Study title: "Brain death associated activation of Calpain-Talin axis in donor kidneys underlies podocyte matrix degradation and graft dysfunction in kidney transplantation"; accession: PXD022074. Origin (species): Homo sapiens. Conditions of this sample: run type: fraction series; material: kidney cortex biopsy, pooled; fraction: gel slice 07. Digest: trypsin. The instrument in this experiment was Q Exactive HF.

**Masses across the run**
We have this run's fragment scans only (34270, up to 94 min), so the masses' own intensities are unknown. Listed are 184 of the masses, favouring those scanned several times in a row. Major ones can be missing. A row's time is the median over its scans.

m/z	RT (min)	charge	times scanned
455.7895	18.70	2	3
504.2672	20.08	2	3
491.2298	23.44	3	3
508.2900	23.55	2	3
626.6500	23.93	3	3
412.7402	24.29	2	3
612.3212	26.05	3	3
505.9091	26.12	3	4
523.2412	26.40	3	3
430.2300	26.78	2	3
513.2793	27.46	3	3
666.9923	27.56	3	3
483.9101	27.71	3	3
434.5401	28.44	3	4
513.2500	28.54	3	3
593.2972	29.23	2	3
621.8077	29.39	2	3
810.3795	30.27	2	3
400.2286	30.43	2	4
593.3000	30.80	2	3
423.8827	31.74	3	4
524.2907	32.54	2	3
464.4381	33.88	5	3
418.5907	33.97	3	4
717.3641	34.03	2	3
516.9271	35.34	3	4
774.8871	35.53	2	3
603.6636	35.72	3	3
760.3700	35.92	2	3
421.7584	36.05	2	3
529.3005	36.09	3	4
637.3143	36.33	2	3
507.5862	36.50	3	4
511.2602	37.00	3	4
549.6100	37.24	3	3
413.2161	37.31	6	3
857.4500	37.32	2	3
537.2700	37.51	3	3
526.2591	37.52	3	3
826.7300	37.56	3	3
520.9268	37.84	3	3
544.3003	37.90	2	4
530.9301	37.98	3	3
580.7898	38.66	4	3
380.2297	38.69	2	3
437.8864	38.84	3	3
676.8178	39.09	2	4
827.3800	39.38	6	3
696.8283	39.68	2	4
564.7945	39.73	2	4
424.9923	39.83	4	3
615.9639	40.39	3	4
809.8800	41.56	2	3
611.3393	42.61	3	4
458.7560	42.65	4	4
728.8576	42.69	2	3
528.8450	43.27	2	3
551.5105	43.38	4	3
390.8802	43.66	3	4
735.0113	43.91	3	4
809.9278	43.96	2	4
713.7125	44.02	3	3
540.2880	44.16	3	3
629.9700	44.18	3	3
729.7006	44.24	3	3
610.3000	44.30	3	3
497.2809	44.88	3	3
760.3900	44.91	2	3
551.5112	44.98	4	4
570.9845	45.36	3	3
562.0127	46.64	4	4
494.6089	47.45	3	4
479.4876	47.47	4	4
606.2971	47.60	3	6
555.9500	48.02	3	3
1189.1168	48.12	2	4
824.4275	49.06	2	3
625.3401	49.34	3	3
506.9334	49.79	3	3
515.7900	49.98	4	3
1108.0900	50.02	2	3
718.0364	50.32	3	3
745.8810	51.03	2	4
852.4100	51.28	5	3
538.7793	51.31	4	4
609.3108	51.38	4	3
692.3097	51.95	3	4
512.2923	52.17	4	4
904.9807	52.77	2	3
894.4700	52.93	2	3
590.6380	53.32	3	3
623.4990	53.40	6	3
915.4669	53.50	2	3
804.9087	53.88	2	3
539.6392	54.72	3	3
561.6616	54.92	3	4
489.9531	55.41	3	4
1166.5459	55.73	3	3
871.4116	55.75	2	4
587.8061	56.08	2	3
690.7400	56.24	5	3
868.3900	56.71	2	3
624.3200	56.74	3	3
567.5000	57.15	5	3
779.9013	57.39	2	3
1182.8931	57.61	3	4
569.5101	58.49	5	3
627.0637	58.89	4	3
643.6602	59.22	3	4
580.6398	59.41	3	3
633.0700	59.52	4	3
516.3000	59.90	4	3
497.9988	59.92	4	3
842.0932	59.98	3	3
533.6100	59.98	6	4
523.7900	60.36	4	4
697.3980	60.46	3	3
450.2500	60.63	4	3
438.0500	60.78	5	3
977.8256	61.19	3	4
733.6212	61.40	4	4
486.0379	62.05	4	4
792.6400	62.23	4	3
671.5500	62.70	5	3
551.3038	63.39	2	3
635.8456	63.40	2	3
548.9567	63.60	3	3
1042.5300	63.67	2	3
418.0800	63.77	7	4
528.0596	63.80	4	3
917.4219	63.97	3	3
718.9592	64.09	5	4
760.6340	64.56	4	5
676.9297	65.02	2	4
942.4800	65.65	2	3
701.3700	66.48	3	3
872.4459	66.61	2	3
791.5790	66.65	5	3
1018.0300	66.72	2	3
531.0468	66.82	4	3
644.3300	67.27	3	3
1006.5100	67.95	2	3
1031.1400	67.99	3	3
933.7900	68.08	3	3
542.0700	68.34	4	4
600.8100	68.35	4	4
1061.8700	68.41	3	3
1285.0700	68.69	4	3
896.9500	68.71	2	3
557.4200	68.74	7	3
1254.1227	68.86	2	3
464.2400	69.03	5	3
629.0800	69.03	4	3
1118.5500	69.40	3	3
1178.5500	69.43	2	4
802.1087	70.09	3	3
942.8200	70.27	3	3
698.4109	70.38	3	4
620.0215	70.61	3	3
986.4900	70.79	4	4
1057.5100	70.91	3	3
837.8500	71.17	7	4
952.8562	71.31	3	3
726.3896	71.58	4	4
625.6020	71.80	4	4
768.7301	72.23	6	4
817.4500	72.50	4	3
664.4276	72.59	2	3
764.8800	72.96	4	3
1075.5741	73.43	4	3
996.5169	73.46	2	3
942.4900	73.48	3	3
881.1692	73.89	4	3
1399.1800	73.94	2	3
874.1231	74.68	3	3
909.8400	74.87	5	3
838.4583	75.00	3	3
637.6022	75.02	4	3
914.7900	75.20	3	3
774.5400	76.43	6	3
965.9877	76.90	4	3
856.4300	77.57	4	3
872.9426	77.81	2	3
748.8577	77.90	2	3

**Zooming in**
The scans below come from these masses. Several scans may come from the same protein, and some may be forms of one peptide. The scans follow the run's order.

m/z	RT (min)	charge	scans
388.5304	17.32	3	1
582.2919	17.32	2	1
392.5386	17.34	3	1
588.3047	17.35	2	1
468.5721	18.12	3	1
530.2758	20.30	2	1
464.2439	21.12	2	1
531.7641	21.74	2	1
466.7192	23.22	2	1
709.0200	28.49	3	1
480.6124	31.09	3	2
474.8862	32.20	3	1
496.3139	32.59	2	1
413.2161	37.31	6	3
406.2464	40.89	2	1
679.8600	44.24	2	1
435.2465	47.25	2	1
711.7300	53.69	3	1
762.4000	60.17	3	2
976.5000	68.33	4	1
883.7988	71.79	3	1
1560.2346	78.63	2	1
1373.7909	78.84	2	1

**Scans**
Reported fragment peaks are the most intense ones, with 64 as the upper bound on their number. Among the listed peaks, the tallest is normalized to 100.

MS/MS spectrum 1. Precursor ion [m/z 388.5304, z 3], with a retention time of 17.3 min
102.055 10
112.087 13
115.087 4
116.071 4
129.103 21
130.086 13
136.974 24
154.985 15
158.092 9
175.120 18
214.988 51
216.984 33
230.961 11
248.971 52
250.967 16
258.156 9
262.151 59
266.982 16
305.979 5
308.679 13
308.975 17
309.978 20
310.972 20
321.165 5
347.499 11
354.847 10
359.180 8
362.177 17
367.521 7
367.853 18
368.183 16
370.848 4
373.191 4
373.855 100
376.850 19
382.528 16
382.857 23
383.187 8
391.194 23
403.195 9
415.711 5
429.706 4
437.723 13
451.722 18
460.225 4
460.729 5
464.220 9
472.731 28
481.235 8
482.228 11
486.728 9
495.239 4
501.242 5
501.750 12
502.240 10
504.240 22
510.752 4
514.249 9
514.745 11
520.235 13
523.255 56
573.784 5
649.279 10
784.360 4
Candidate: TTRREEESR (confidence 99%)
Source protein: Ensconsin (MAP7, Q14244)
Marked peaks: 102.055 = imm E, 112.087 = imm R-NH3, 158.092 = y1-NH3, 175.120 = y1, 258.156 = b4 2+, 262.151 = y2, 321.165 = y7 3+, 354.847 = y8 3+, 382.528 = precursor-H2O 3+, 382.857 = precursor-NH3 3+, 391.194 = y3, 403.195 = y6 2+, 451.722 = b7 2+, 472.731 = y7-NH3 2+, 481.235 = y7 2+, 486.728 = b8-NH3 2+, 495.239 = b8 2+, 520.235 = y4, 523.255 = y8-NH3 2+, 649.279 = y5

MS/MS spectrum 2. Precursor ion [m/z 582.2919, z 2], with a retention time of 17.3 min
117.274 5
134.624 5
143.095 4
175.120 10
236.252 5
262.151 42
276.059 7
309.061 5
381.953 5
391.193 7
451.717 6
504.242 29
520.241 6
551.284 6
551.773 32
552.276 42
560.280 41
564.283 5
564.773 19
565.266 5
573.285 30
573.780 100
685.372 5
The same neutral mass as scan 1, in a different charge state and at about the same time. Shared peaks include scan 1's b7 2+, y1, y2, y3 and y4.
Candidate: TTRREEESR (confidence 98%)
Source protein: Ensconsin (MAP7, Q14244)
Marked peaks: 175.120 = y1, 262.151 = y2, 391.193 = y3, 451.717 = b7 2+, 520.241 = y4, 573.285 = precursor-H2O 2+, 573.780 = precursor-NH3 2+

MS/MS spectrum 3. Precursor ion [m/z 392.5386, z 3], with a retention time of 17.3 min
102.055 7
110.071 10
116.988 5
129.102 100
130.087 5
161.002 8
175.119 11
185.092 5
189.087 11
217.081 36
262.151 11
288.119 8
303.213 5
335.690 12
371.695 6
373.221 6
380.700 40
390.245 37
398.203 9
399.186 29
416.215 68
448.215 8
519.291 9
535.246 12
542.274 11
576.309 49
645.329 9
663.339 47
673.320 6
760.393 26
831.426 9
Candidate: KSEAPSGESRK (confidence 99%)
Source protein: Eukaryotic translation initiation factor 3 subunit C (EIF3C, Q99613) (or a close relative)
Marked peaks: 102.055 = imm E, 129.102 = y1-H2O, 130.087 = y1-NH3, 185.092 = int(PS), 189.087 = int(SE-CO), 217.081 = int(SE), 288.119 = int(SEA), 303.213 = y2, 371.695 = y7-H2O 2+, 373.221 = y3-NH3, 380.700 = y7 2+, 390.245 = y3, 398.203 = b4-H2O, 399.186 = b4-NH3, 416.215 = b4, 519.291 = y4, 576.309 = y5, 645.329 = y6-H2O, 663.339 = y6, 760.393 = y7, 831.426 = y8

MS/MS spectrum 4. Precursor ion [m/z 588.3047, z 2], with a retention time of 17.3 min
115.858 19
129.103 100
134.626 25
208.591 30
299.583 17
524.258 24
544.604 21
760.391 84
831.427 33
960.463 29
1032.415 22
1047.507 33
Candidate: KSEAPSGESRK (confidence 90%)
Source protein: Eukaryotic translation initiation factor 3 subunit C (EIF3C, Q99613) (or a close relative)
Marked peaks: 129.103 = y1-H2O, 524.258 = y10 2+, 760.391 = y7, 831.427 = y8, 960.463 = y9, 1047.507 = y10

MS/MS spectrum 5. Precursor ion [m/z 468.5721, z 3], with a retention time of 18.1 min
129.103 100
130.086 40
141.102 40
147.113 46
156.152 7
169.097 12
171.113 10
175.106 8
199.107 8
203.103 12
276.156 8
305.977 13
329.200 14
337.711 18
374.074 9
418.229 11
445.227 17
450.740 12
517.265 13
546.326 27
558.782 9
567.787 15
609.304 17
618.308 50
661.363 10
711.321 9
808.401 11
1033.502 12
Candidate: APTTDEDKKAAEK (confidence 99%)
Source protein: Eukaryotic translation initiation factor 3 subunit C (EIF3C, Q99613) (or a close relative)
Marked peaks: 129.103 = y1-H2O, 130.086 = y1-NH3, 141.102 = a2, 147.113 = y1, 169.097 = b2, 171.113 = int(PT-CO), 175.106 = int(TT-CO), 199.107 = int(PT), 203.103 = int(TT), 276.156 = y2, 329.200 = y6-NH3 2+, 337.711 = y6 2+, 418.229 = y4, 450.740 = y8-H2O 2+, 517.265 = y9 2+, 546.326 = y5, 558.782 = y10-H2O 2+, 567.787 = y10 2+, 609.304 = y11-H2O 2+, 618.308 = y11 2+, 1033.502 = y9

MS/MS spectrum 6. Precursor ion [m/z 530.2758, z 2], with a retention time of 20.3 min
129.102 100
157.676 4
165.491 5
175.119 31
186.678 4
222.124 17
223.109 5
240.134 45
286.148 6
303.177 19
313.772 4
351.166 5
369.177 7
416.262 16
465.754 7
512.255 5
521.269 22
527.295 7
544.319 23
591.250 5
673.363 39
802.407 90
Candidate: EKEEQLQR (confidence 99%)
Source protein: Ensconsin (MAP7, Q14244)
Marked peaks: 175.119 = y1, 240.134 = b2-H2O, 286.148 = y2-NH3, 303.177 = y2, 369.177 = b3-H2O, 416.262 = y3, 465.754 = y7 2+, 521.269 = precursor-H2O 2+, 527.295 = y4-NH3, 544.319 = y4, 673.363 = y5, 802.407 = y6

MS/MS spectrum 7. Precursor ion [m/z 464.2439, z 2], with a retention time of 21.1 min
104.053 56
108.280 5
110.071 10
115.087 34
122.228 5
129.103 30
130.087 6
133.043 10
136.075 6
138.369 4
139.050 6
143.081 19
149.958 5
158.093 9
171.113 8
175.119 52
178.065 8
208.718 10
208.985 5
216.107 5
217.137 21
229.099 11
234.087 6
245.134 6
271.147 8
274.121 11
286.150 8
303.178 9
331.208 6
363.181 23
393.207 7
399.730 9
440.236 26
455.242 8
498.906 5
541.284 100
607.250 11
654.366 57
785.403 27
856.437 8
Candidate: AAMITHQR (confidence 99%)
Source protein: Long-chain fatty acid transport protein 2 (SLC27A2, O14975)
Marked peaks: 104.053 = imm M, 110.071 = imm H, 115.087 = a2, 143.081 = b2, 158.093 = y1-NH3, 175.119 = y1, 217.137 = int(MI-CO), 245.134 = int(MI), 271.147 = y4 2+, 274.121 = b3, 286.150 = y2-NH3, 303.178 = y2, 393.207 = y6 2+, 440.236 = y3, 455.242 = precursor-H2O 2+, 541.284 = y4, 654.366 = y5, 785.403 = y6, 856.437 = y7

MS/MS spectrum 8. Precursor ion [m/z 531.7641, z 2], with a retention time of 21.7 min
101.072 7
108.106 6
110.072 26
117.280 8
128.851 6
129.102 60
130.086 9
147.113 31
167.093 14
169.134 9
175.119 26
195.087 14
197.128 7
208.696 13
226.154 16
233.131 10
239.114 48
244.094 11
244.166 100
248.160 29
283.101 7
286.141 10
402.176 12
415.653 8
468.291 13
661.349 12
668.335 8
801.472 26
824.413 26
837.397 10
Candidate: THYAVQDTK (confidence 99%)
Source protein: Phospholipid-transporting ATPase IH (ATP11A, P98196)
Marked peaks: 101.072 = imm Q, 110.072 = imm H, 129.102 = y1-H2O, 130.086 = y1-NH3, 147.113 = y1, 239.114 = b2, 248.160 = y2, 402.176 = b3, 661.349 = y6, 824.413 = y7

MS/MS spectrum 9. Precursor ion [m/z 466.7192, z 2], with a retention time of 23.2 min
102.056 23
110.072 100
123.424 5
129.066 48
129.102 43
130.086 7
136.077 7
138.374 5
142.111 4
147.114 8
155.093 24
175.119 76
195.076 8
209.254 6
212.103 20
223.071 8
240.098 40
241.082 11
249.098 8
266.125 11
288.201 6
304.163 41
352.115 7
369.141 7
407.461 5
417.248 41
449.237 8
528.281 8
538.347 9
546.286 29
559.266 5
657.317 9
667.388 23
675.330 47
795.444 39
Candidate: EQEELER (confidence 95%); EQEEELR (confidence 5%)
More than one sequence is compatible with the scan.
Source protein: Ensconsin (MAP7, Q14244) (or a close relative)
Marked peaks (best match): 102.056 = a1, 175.119 = y1, 240.098 = b2-H2O, 241.082 = b2-NH3, 304.163 = y2, 369.141 = b3-H2O, 417.248 = y3, 528.281 = y4-H2O, 546.286 = y4, 657.317 = y5-H2O, 675.330 = y5

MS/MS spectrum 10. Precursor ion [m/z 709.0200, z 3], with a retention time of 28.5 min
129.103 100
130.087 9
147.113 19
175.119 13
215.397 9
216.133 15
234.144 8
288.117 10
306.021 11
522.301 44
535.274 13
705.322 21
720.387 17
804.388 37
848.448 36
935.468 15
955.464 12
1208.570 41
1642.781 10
Candidate: SKDTC(cam)IVISGESGAGKTEASK (confidence 99%)
Source protein: Unconventional myosin-Id (MYO1D, O94832)
Marked peaks: 129.103 = y1-H2O, 130.087 = y1-NH3, 147.113 = y1, 216.133 = b2, 234.144 = y2, 288.117 = int(EAS), 535.274 = y5, 705.322 = b6, 720.387 = y7, 804.388 = b7, 848.448 = y9, 935.468 = y10, 955.464 = y19 2+, 1208.570 = y13

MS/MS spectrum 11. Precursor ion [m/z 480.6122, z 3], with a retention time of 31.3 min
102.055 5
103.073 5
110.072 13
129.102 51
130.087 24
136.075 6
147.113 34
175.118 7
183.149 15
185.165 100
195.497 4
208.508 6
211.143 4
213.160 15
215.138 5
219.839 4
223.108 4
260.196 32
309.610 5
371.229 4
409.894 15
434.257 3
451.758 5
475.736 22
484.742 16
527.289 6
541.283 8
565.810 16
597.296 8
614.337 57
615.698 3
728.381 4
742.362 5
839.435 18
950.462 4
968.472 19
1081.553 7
Candidate: VIPLDRDNKELK (confidence 90%)
Source protein: DNA damage-binding protein 1 (DDB1, Q16531)
Marked peaks: 102.055 = imm E, 129.102 = y1-H2O, 130.087 = y1-NH3, 147.113 = y1, 183.149 = int(IP-CO), 185.165 = a2, 211.143 = int(IP), 213.160 = b2, 260.196 = y2, 371.229 = y3-H2O, 409.894 = y10 3+, 451.758 = y7 2+, 565.810 = y9 2+, 597.296 = int(PLDRD), 614.337 = y10 2+

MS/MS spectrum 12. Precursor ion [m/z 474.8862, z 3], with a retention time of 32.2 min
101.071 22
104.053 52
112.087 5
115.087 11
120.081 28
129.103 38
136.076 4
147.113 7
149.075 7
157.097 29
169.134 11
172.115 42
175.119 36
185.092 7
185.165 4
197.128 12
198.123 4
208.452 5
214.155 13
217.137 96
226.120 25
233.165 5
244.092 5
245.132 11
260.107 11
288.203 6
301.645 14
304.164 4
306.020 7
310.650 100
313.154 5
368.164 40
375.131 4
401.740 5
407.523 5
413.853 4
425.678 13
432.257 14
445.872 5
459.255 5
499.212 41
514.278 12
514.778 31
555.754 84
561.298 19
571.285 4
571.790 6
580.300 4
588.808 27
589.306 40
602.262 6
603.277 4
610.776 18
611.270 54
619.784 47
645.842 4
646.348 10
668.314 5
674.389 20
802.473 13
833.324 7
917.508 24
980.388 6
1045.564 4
Candidate: SPQIFDDERC(cam)R (confidence 99%)
Source protein: Unconventional myosin-Id (MYO1D, O94832)
Marked peaks: 101.071 = imm Q, 112.087 = imm R-NH3, 120.081 = imm F, 157.097 = a2, 175.119 = y1, 185.092 = b2, 198.123 = int(PQ-CO), 226.120 = int(PQ), 301.645 = y4-H2O 2+, 310.650 = y4 2+, 313.154 = b3, 368.164 = y5 2+, 425.678 = y6 2+, 445.872 = y10 3+, 499.212 = y7 2+, 555.754 = y8 2+, 610.776 = y9-H2O 2+, 611.270 = y9-NH3 2+, 619.784 = y9 2+, 668.314 = y10 2+, 833.324 = y6-NH3, 980.388 = y7-NH3
Probably mixed in: MIMQDKLEKER, charge 3, m/z 474.25; its peaks: 245.132 = b2, 304.164 = y2, 432.257 = y3, 561.298 = y4, 674.389 = y5, 917.508 = y7, 1045.564 = y8

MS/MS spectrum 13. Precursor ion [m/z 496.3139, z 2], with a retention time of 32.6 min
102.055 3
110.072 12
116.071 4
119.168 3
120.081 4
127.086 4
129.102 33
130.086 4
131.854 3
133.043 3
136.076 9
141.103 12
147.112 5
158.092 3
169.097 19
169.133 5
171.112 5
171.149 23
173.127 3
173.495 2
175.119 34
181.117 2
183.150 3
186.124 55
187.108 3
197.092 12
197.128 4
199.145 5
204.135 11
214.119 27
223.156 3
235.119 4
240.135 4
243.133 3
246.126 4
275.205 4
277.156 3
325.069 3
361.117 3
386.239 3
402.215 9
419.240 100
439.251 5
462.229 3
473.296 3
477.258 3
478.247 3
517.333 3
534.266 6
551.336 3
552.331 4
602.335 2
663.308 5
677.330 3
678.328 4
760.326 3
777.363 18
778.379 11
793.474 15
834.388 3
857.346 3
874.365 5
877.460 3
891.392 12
Candidate: VVYILEKK (confidence 90%)
Source protein: DIS3-like exonuclease 2 (DIS3L2, Q8IYB7)
Marked peaks: 102.055 = imm E, 129.102 = y1-H2O, 130.086 = y1-NH3, 136.076 = imm Y, 147.112 = y1, 171.149 = a2, 199.145 = b2, 275.205 = y2, 386.239 = y3-H2O, 517.333 = y4, 793.474 = y6

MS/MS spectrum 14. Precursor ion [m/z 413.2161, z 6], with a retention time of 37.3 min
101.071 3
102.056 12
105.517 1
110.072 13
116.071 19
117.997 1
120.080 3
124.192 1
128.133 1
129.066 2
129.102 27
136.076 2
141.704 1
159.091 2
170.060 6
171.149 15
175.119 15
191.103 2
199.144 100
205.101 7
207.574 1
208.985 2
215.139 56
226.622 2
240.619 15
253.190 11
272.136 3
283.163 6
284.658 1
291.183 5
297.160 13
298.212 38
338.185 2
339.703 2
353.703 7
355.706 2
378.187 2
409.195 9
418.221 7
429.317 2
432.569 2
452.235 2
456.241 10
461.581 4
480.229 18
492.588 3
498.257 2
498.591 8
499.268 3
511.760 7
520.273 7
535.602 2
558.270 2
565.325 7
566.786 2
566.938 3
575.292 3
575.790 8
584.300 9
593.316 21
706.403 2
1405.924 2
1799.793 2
Candidate: none found

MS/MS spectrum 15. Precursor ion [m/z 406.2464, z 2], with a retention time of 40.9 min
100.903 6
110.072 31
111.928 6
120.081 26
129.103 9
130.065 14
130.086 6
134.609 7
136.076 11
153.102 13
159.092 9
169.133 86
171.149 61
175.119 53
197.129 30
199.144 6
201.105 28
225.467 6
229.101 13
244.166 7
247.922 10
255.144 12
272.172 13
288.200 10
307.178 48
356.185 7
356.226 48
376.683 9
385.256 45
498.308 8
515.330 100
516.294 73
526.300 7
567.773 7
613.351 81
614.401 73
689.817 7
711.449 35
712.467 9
Candidate: VVPMLPR (confidence 99%)
Source protein: DIS3-like exonuclease 2 (DIS3L2, Q8IYB7)
Marked peaks: 171.149 = a2, 175.119 = y1, 199.144 = b2, 255.144 = y2-NH3, 272.172 = y2, 307.178 = y5 2+, 385.256 = y3, 516.294 = y4, 613.351 = y5

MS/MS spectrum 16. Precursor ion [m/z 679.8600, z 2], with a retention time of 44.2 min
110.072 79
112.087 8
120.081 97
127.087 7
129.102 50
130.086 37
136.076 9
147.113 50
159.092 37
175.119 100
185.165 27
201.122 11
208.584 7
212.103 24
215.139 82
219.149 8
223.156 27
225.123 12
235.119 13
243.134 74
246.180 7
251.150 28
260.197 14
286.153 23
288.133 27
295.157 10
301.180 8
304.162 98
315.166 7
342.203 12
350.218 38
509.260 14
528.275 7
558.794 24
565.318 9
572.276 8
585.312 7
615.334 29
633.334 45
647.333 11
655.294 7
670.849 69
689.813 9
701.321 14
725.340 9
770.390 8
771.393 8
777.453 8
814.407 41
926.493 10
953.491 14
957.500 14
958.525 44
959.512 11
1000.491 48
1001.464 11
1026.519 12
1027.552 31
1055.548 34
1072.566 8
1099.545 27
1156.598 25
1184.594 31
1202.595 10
Candidate: EIVWLEREER (confidence 99%)
Source protein: Ensconsin (MAP7, Q14244)
Marked peaks: 112.087 = imm R-NH3, 159.092 = imm W, 175.119 = y1, 215.139 = a2, 225.123 = b2-H2O, 243.134 = b2, 286.153 = y2-H2O, 304.162 = y2, 342.203 = b3, 509.260 = y7 2+, 528.275 = b4, 558.794 = y8 2+, 572.276 = y4-NH3, 585.312 = int(WLER), 615.334 = y9 2+, 670.849 = precursor-H2O 2+, 701.321 = y5-NH3, 814.407 = y6-NH3, 1000.491 = y7-NH3, 1027.552 = a8, 1055.548 = b8, 1099.545 = y8-NH3, 1156.598 = a9, 1184.594 = b9

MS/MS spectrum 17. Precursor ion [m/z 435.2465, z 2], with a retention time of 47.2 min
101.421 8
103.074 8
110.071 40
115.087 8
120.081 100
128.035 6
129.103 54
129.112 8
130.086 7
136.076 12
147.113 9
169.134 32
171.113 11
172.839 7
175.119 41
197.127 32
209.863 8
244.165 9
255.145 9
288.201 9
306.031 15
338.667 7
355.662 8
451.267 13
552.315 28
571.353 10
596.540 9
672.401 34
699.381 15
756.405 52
Candidate: LGFTYLR (confidence 99%)
Source protein: Phospholipid-transporting ATPase IH (ATP11A, P98196)
Marked peaks: 120.081 = imm F, 129.112 = imm R, 136.076 = imm Y, 171.113 = b2, 175.119 = y1, 288.201 = y2, 451.267 = y3, 552.315 = y4, 699.381 = y5, 756.405 = y6

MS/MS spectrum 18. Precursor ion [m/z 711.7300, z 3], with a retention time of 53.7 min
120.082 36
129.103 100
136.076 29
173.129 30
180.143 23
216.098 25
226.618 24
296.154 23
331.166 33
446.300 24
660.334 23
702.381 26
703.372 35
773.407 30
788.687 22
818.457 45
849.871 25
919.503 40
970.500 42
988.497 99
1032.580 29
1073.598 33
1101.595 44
Candidate: STTLRVDQSILTGESVSVIK (confidence 90%)
Source protein: Sarcoplasmic/endoplasmic reticulum calcium ATPase 2 (ATP2A2, P16615) (or a close relative)
Marked peaks: 129.103 = y1-H2O, 216.098 = int(QS), 446.300 = y4, 773.407 = b7, 818.457 = y8, 919.503 = y9, 970.500 = b9-H2O, 988.497 = b9, 1032.580 = y10, 1101.595 = b10

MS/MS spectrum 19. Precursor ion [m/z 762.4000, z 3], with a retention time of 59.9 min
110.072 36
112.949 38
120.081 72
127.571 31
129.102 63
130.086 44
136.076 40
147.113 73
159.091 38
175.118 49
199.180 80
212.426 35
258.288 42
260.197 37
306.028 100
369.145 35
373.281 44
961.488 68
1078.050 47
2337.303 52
Candidate: no peptide assigned

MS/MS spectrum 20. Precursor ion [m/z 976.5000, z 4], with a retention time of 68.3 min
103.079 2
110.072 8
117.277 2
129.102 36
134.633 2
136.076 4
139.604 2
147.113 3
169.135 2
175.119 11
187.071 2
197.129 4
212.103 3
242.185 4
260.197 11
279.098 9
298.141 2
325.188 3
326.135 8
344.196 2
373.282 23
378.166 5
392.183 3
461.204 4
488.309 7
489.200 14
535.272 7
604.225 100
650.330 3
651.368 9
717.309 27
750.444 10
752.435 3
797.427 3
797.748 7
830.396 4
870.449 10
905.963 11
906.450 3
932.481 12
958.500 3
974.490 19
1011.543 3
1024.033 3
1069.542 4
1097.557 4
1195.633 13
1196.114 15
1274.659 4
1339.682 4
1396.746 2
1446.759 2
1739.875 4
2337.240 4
Candidate: no reliable match

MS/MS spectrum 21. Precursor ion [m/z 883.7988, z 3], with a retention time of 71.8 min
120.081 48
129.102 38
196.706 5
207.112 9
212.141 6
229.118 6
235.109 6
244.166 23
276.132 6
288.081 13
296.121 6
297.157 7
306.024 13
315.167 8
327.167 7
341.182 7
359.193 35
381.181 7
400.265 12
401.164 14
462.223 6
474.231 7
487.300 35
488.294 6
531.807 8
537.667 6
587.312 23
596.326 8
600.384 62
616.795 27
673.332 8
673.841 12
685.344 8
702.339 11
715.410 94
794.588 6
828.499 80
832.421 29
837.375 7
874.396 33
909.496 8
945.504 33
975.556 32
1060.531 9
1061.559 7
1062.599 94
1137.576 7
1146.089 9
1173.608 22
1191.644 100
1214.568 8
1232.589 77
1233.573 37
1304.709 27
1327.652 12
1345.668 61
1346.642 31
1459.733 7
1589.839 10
Candidate: KTEPATGFIDGDLIESFLDISRPK (confidence 99%)
Source protein: DNA damage-binding protein 1 (DDB1, Q16531)
Marked peaks: 120.081 = imm F, 129.102 = y1-H2O, 207.112 = int(SF-CO), 212.141 = b2-H2O, 229.118 = int(ID), 235.109 = int(SF), 244.166 = y2, 288.081 = int(DGD), 327.167 = int(PATG), 341.182 = b3-H2O, 359.193 = b3, 400.265 = y3, 401.164 = int(IDGD), 487.300 = y4, 488.294 = y8 2+, 531.807 = y9 2+, 587.312 = y10-H2O 2+, 596.326 = y10 2+, 600.384 = y5, 616.795 = b12 2+, 673.332 = b13 2+, 685.344 = b7, 715.410 = y6, 828.499 = y7, 832.421 = b8, 909.496 = y16 2+, 945.504 = b9, 975.556 = y8, 1060.531 = b10, 1062.599 = y9, 1137.576 = y21-NH3 2+, 1146.089 = y21 2+, 1173.608 = y10-H2O, 1191.644 = y10, 1214.568 = b12-H2O, 1232.589 = b12, 1304.709 = y11, 1327.652 = b13-H2O, 1345.668 = b13, 1589.839 = y14

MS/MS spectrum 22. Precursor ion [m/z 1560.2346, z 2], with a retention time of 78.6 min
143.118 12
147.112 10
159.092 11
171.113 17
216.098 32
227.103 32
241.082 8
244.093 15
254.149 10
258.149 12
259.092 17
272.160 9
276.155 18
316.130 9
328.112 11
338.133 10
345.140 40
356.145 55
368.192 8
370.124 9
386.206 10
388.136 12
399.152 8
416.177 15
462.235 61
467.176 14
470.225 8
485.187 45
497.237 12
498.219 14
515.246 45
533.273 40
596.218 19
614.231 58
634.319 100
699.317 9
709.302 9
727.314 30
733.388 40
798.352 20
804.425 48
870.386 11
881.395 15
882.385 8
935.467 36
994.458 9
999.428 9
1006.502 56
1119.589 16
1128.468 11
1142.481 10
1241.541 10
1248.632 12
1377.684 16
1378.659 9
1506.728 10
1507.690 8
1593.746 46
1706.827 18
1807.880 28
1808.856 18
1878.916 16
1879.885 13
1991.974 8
Candidate: AVTNEPEEEELATLSEEEIAMAVTAWEK (confidence 99%)
Source protein: Methionine--tRNA ligase, cytoplasmic (MARS1, P56192)
Marked peaks: 143.118 = a2, 147.112 = y1, 159.092 = imm W, 171.113 = b2, 216.098 = int(TN), 227.103 = int(EP), 241.082 = int(EE-H2O), 244.093 = int(NE), 254.149 = b3-H2O, 259.092 = int(EE), 272.160 = b3, 276.155 = y2, 316.130 = int(WE), 338.133 = int(EPE-H2O), 345.140 = int(TNE), 356.145 = int(EPE), 368.192 = b4-H2O, 370.124 = int(EEE-H2O), 386.206 = b4, 388.136 = int(EEE), 462.235 = y3, 485.187 = int(EPEE), 497.237 = b5-H2O, 498.219 = b5-NH3, 515.246 = b5, 533.273 = y4, 614.231 = int(PEEEE), 634.319 = y5, 727.314 = int(PEEEEL), 733.388 = y6, 804.425 = y7, 870.386 = b8, 935.467 = y8, 999.428 = b9, 1006.502 = y9, 1119.589 = y10, 1128.468 = b10, 1248.632 = y11, 1377.684 = y12, 1506.728 = y13, 1593.746 = y14, 1706.827 = y15, 1807.880 = y16, 1878.916 = y17

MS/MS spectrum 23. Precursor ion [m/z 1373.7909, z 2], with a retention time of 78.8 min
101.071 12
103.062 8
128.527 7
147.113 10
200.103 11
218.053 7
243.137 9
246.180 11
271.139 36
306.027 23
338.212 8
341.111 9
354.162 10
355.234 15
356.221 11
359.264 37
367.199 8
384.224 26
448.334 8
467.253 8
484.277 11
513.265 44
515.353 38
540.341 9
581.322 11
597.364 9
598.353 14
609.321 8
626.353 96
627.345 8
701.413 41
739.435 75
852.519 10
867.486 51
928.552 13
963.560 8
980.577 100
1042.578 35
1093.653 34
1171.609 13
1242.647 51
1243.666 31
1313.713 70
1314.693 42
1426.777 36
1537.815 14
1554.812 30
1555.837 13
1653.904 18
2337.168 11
Candidate: AAQIELLQLLVQIAAENNLGEGVIVK (confidence 99%)
Source protein: Eukaryotic translation initiation factor 3 subunit C (EIF3C, Q99613) (or a close relative)
Marked peaks: 101.071 = imm Q, 147.113 = y1, 200.103 = int(AQ), 246.180 = y2, 271.139 = b3, 355.234 = int(LLQ), 359.264 = y3, 367.199 = b4-NH3, 384.224 = b4, 484.277 = int(QIEL), 513.265 = b5, 515.353 = y5, 598.353 = a6, 609.321 = b6-NH3, 626.353 = b6, 701.413 = y7, 739.435 = b7, 867.486 = b8, 928.552 = y9, 963.560 = b9-NH3, 980.577 = b9, 1042.578 = y10, 1093.653 = b10, 1171.609 = y11, 1242.647 = y12, 1313.713 = y13, 1426.777 = y14, 1537.815 = y15-NH3, 1653.904 = y16

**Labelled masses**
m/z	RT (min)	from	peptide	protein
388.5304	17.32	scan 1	TTRREEESR	MAP7
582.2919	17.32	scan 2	TTRREEESR	MAP7
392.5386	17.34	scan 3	KSEAPSGESRK	EIF3C (or a close relative)
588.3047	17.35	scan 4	KSEAPSGESRK	EIF3C (or a close relative)
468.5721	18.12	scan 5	APTTDEDKKAAEK	EIF3C (or a close relative)
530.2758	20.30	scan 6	EKEEQLQR	MAP7
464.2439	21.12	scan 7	AAMITHQR	SLC27A2
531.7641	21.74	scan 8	THYAVQDTK	ATP11A
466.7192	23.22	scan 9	EQEELER	MAP7 (or a close relative)
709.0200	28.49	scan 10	SKDTC(cam)IVISGESGAGKTEASK	MYO1D
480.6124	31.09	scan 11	VIPLDRDNKELK	DDB1
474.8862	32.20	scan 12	SPQIFDDERC(cam)R	MYO1D
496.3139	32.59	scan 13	VVYILEKK	DIS3L2
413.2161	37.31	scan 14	unknown	-
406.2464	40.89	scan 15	VVPMLPR	DIS3L2
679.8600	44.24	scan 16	EIVWLEREER	MAP7
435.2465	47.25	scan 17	LGFTYLR	ATP11A
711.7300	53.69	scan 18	STTLRVDQSILTGESVSVIK	ATP2A2 (or a close relative)
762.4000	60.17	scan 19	unknown	-
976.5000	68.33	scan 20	unknown	-
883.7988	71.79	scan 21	KTEPATGFIDGDLIESFLDISRPK	DDB1
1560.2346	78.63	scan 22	AVTNEPEEEELATLSEEEIAMAVTAWEK	MARS1
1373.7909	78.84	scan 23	AAQIELLQLLVQIAAENNLGEGVIVK	EIF3C (or a close relative)

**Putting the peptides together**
- Scans 1, 2, 6, 9 and 16: 4 peptides of Ensconsin (MAP7, Q14244). These scans cover residues 85-94, 503-509, 524-532 and 541-548 of its 749 residues. 1 of the peptides could also come from a close relative.
- Scans 3, 4, 5 and 23: 3 peptides of Eukaryotic translation initiation factor 3 subunit C (EIF3C, Q99613). These scans cover residues 200-210, 260-272 and 348-373 of its 913 residues. Each could also come from a close relative.
- Scans 8 and 17: 2 peptides of Phospholipid-transporting ATPase IH (ATP11A, P98196). These scans cover residues 191-199 and 521-527 of its 1134 residues.
- Scans 10 and 12: 2 peptides of Unconventional myosin-Id (MYO1D, O94832). These scans cover residues 93-113 and 597-607 of its 1006 residues.
- Scans 11 and 21: 2 peptides of DNA damage-binding protein 1 (DDB1, Q16531). These scans cover residues 142-153 and 1081-1104 of its 1140 residues.
- Scans 13 and 15: 2 peptides of DIS3-like exonuclease 2 (DIS3L2, Q8IYB7). These scans cover residues 235-242 and 440-446 of its 885 residues.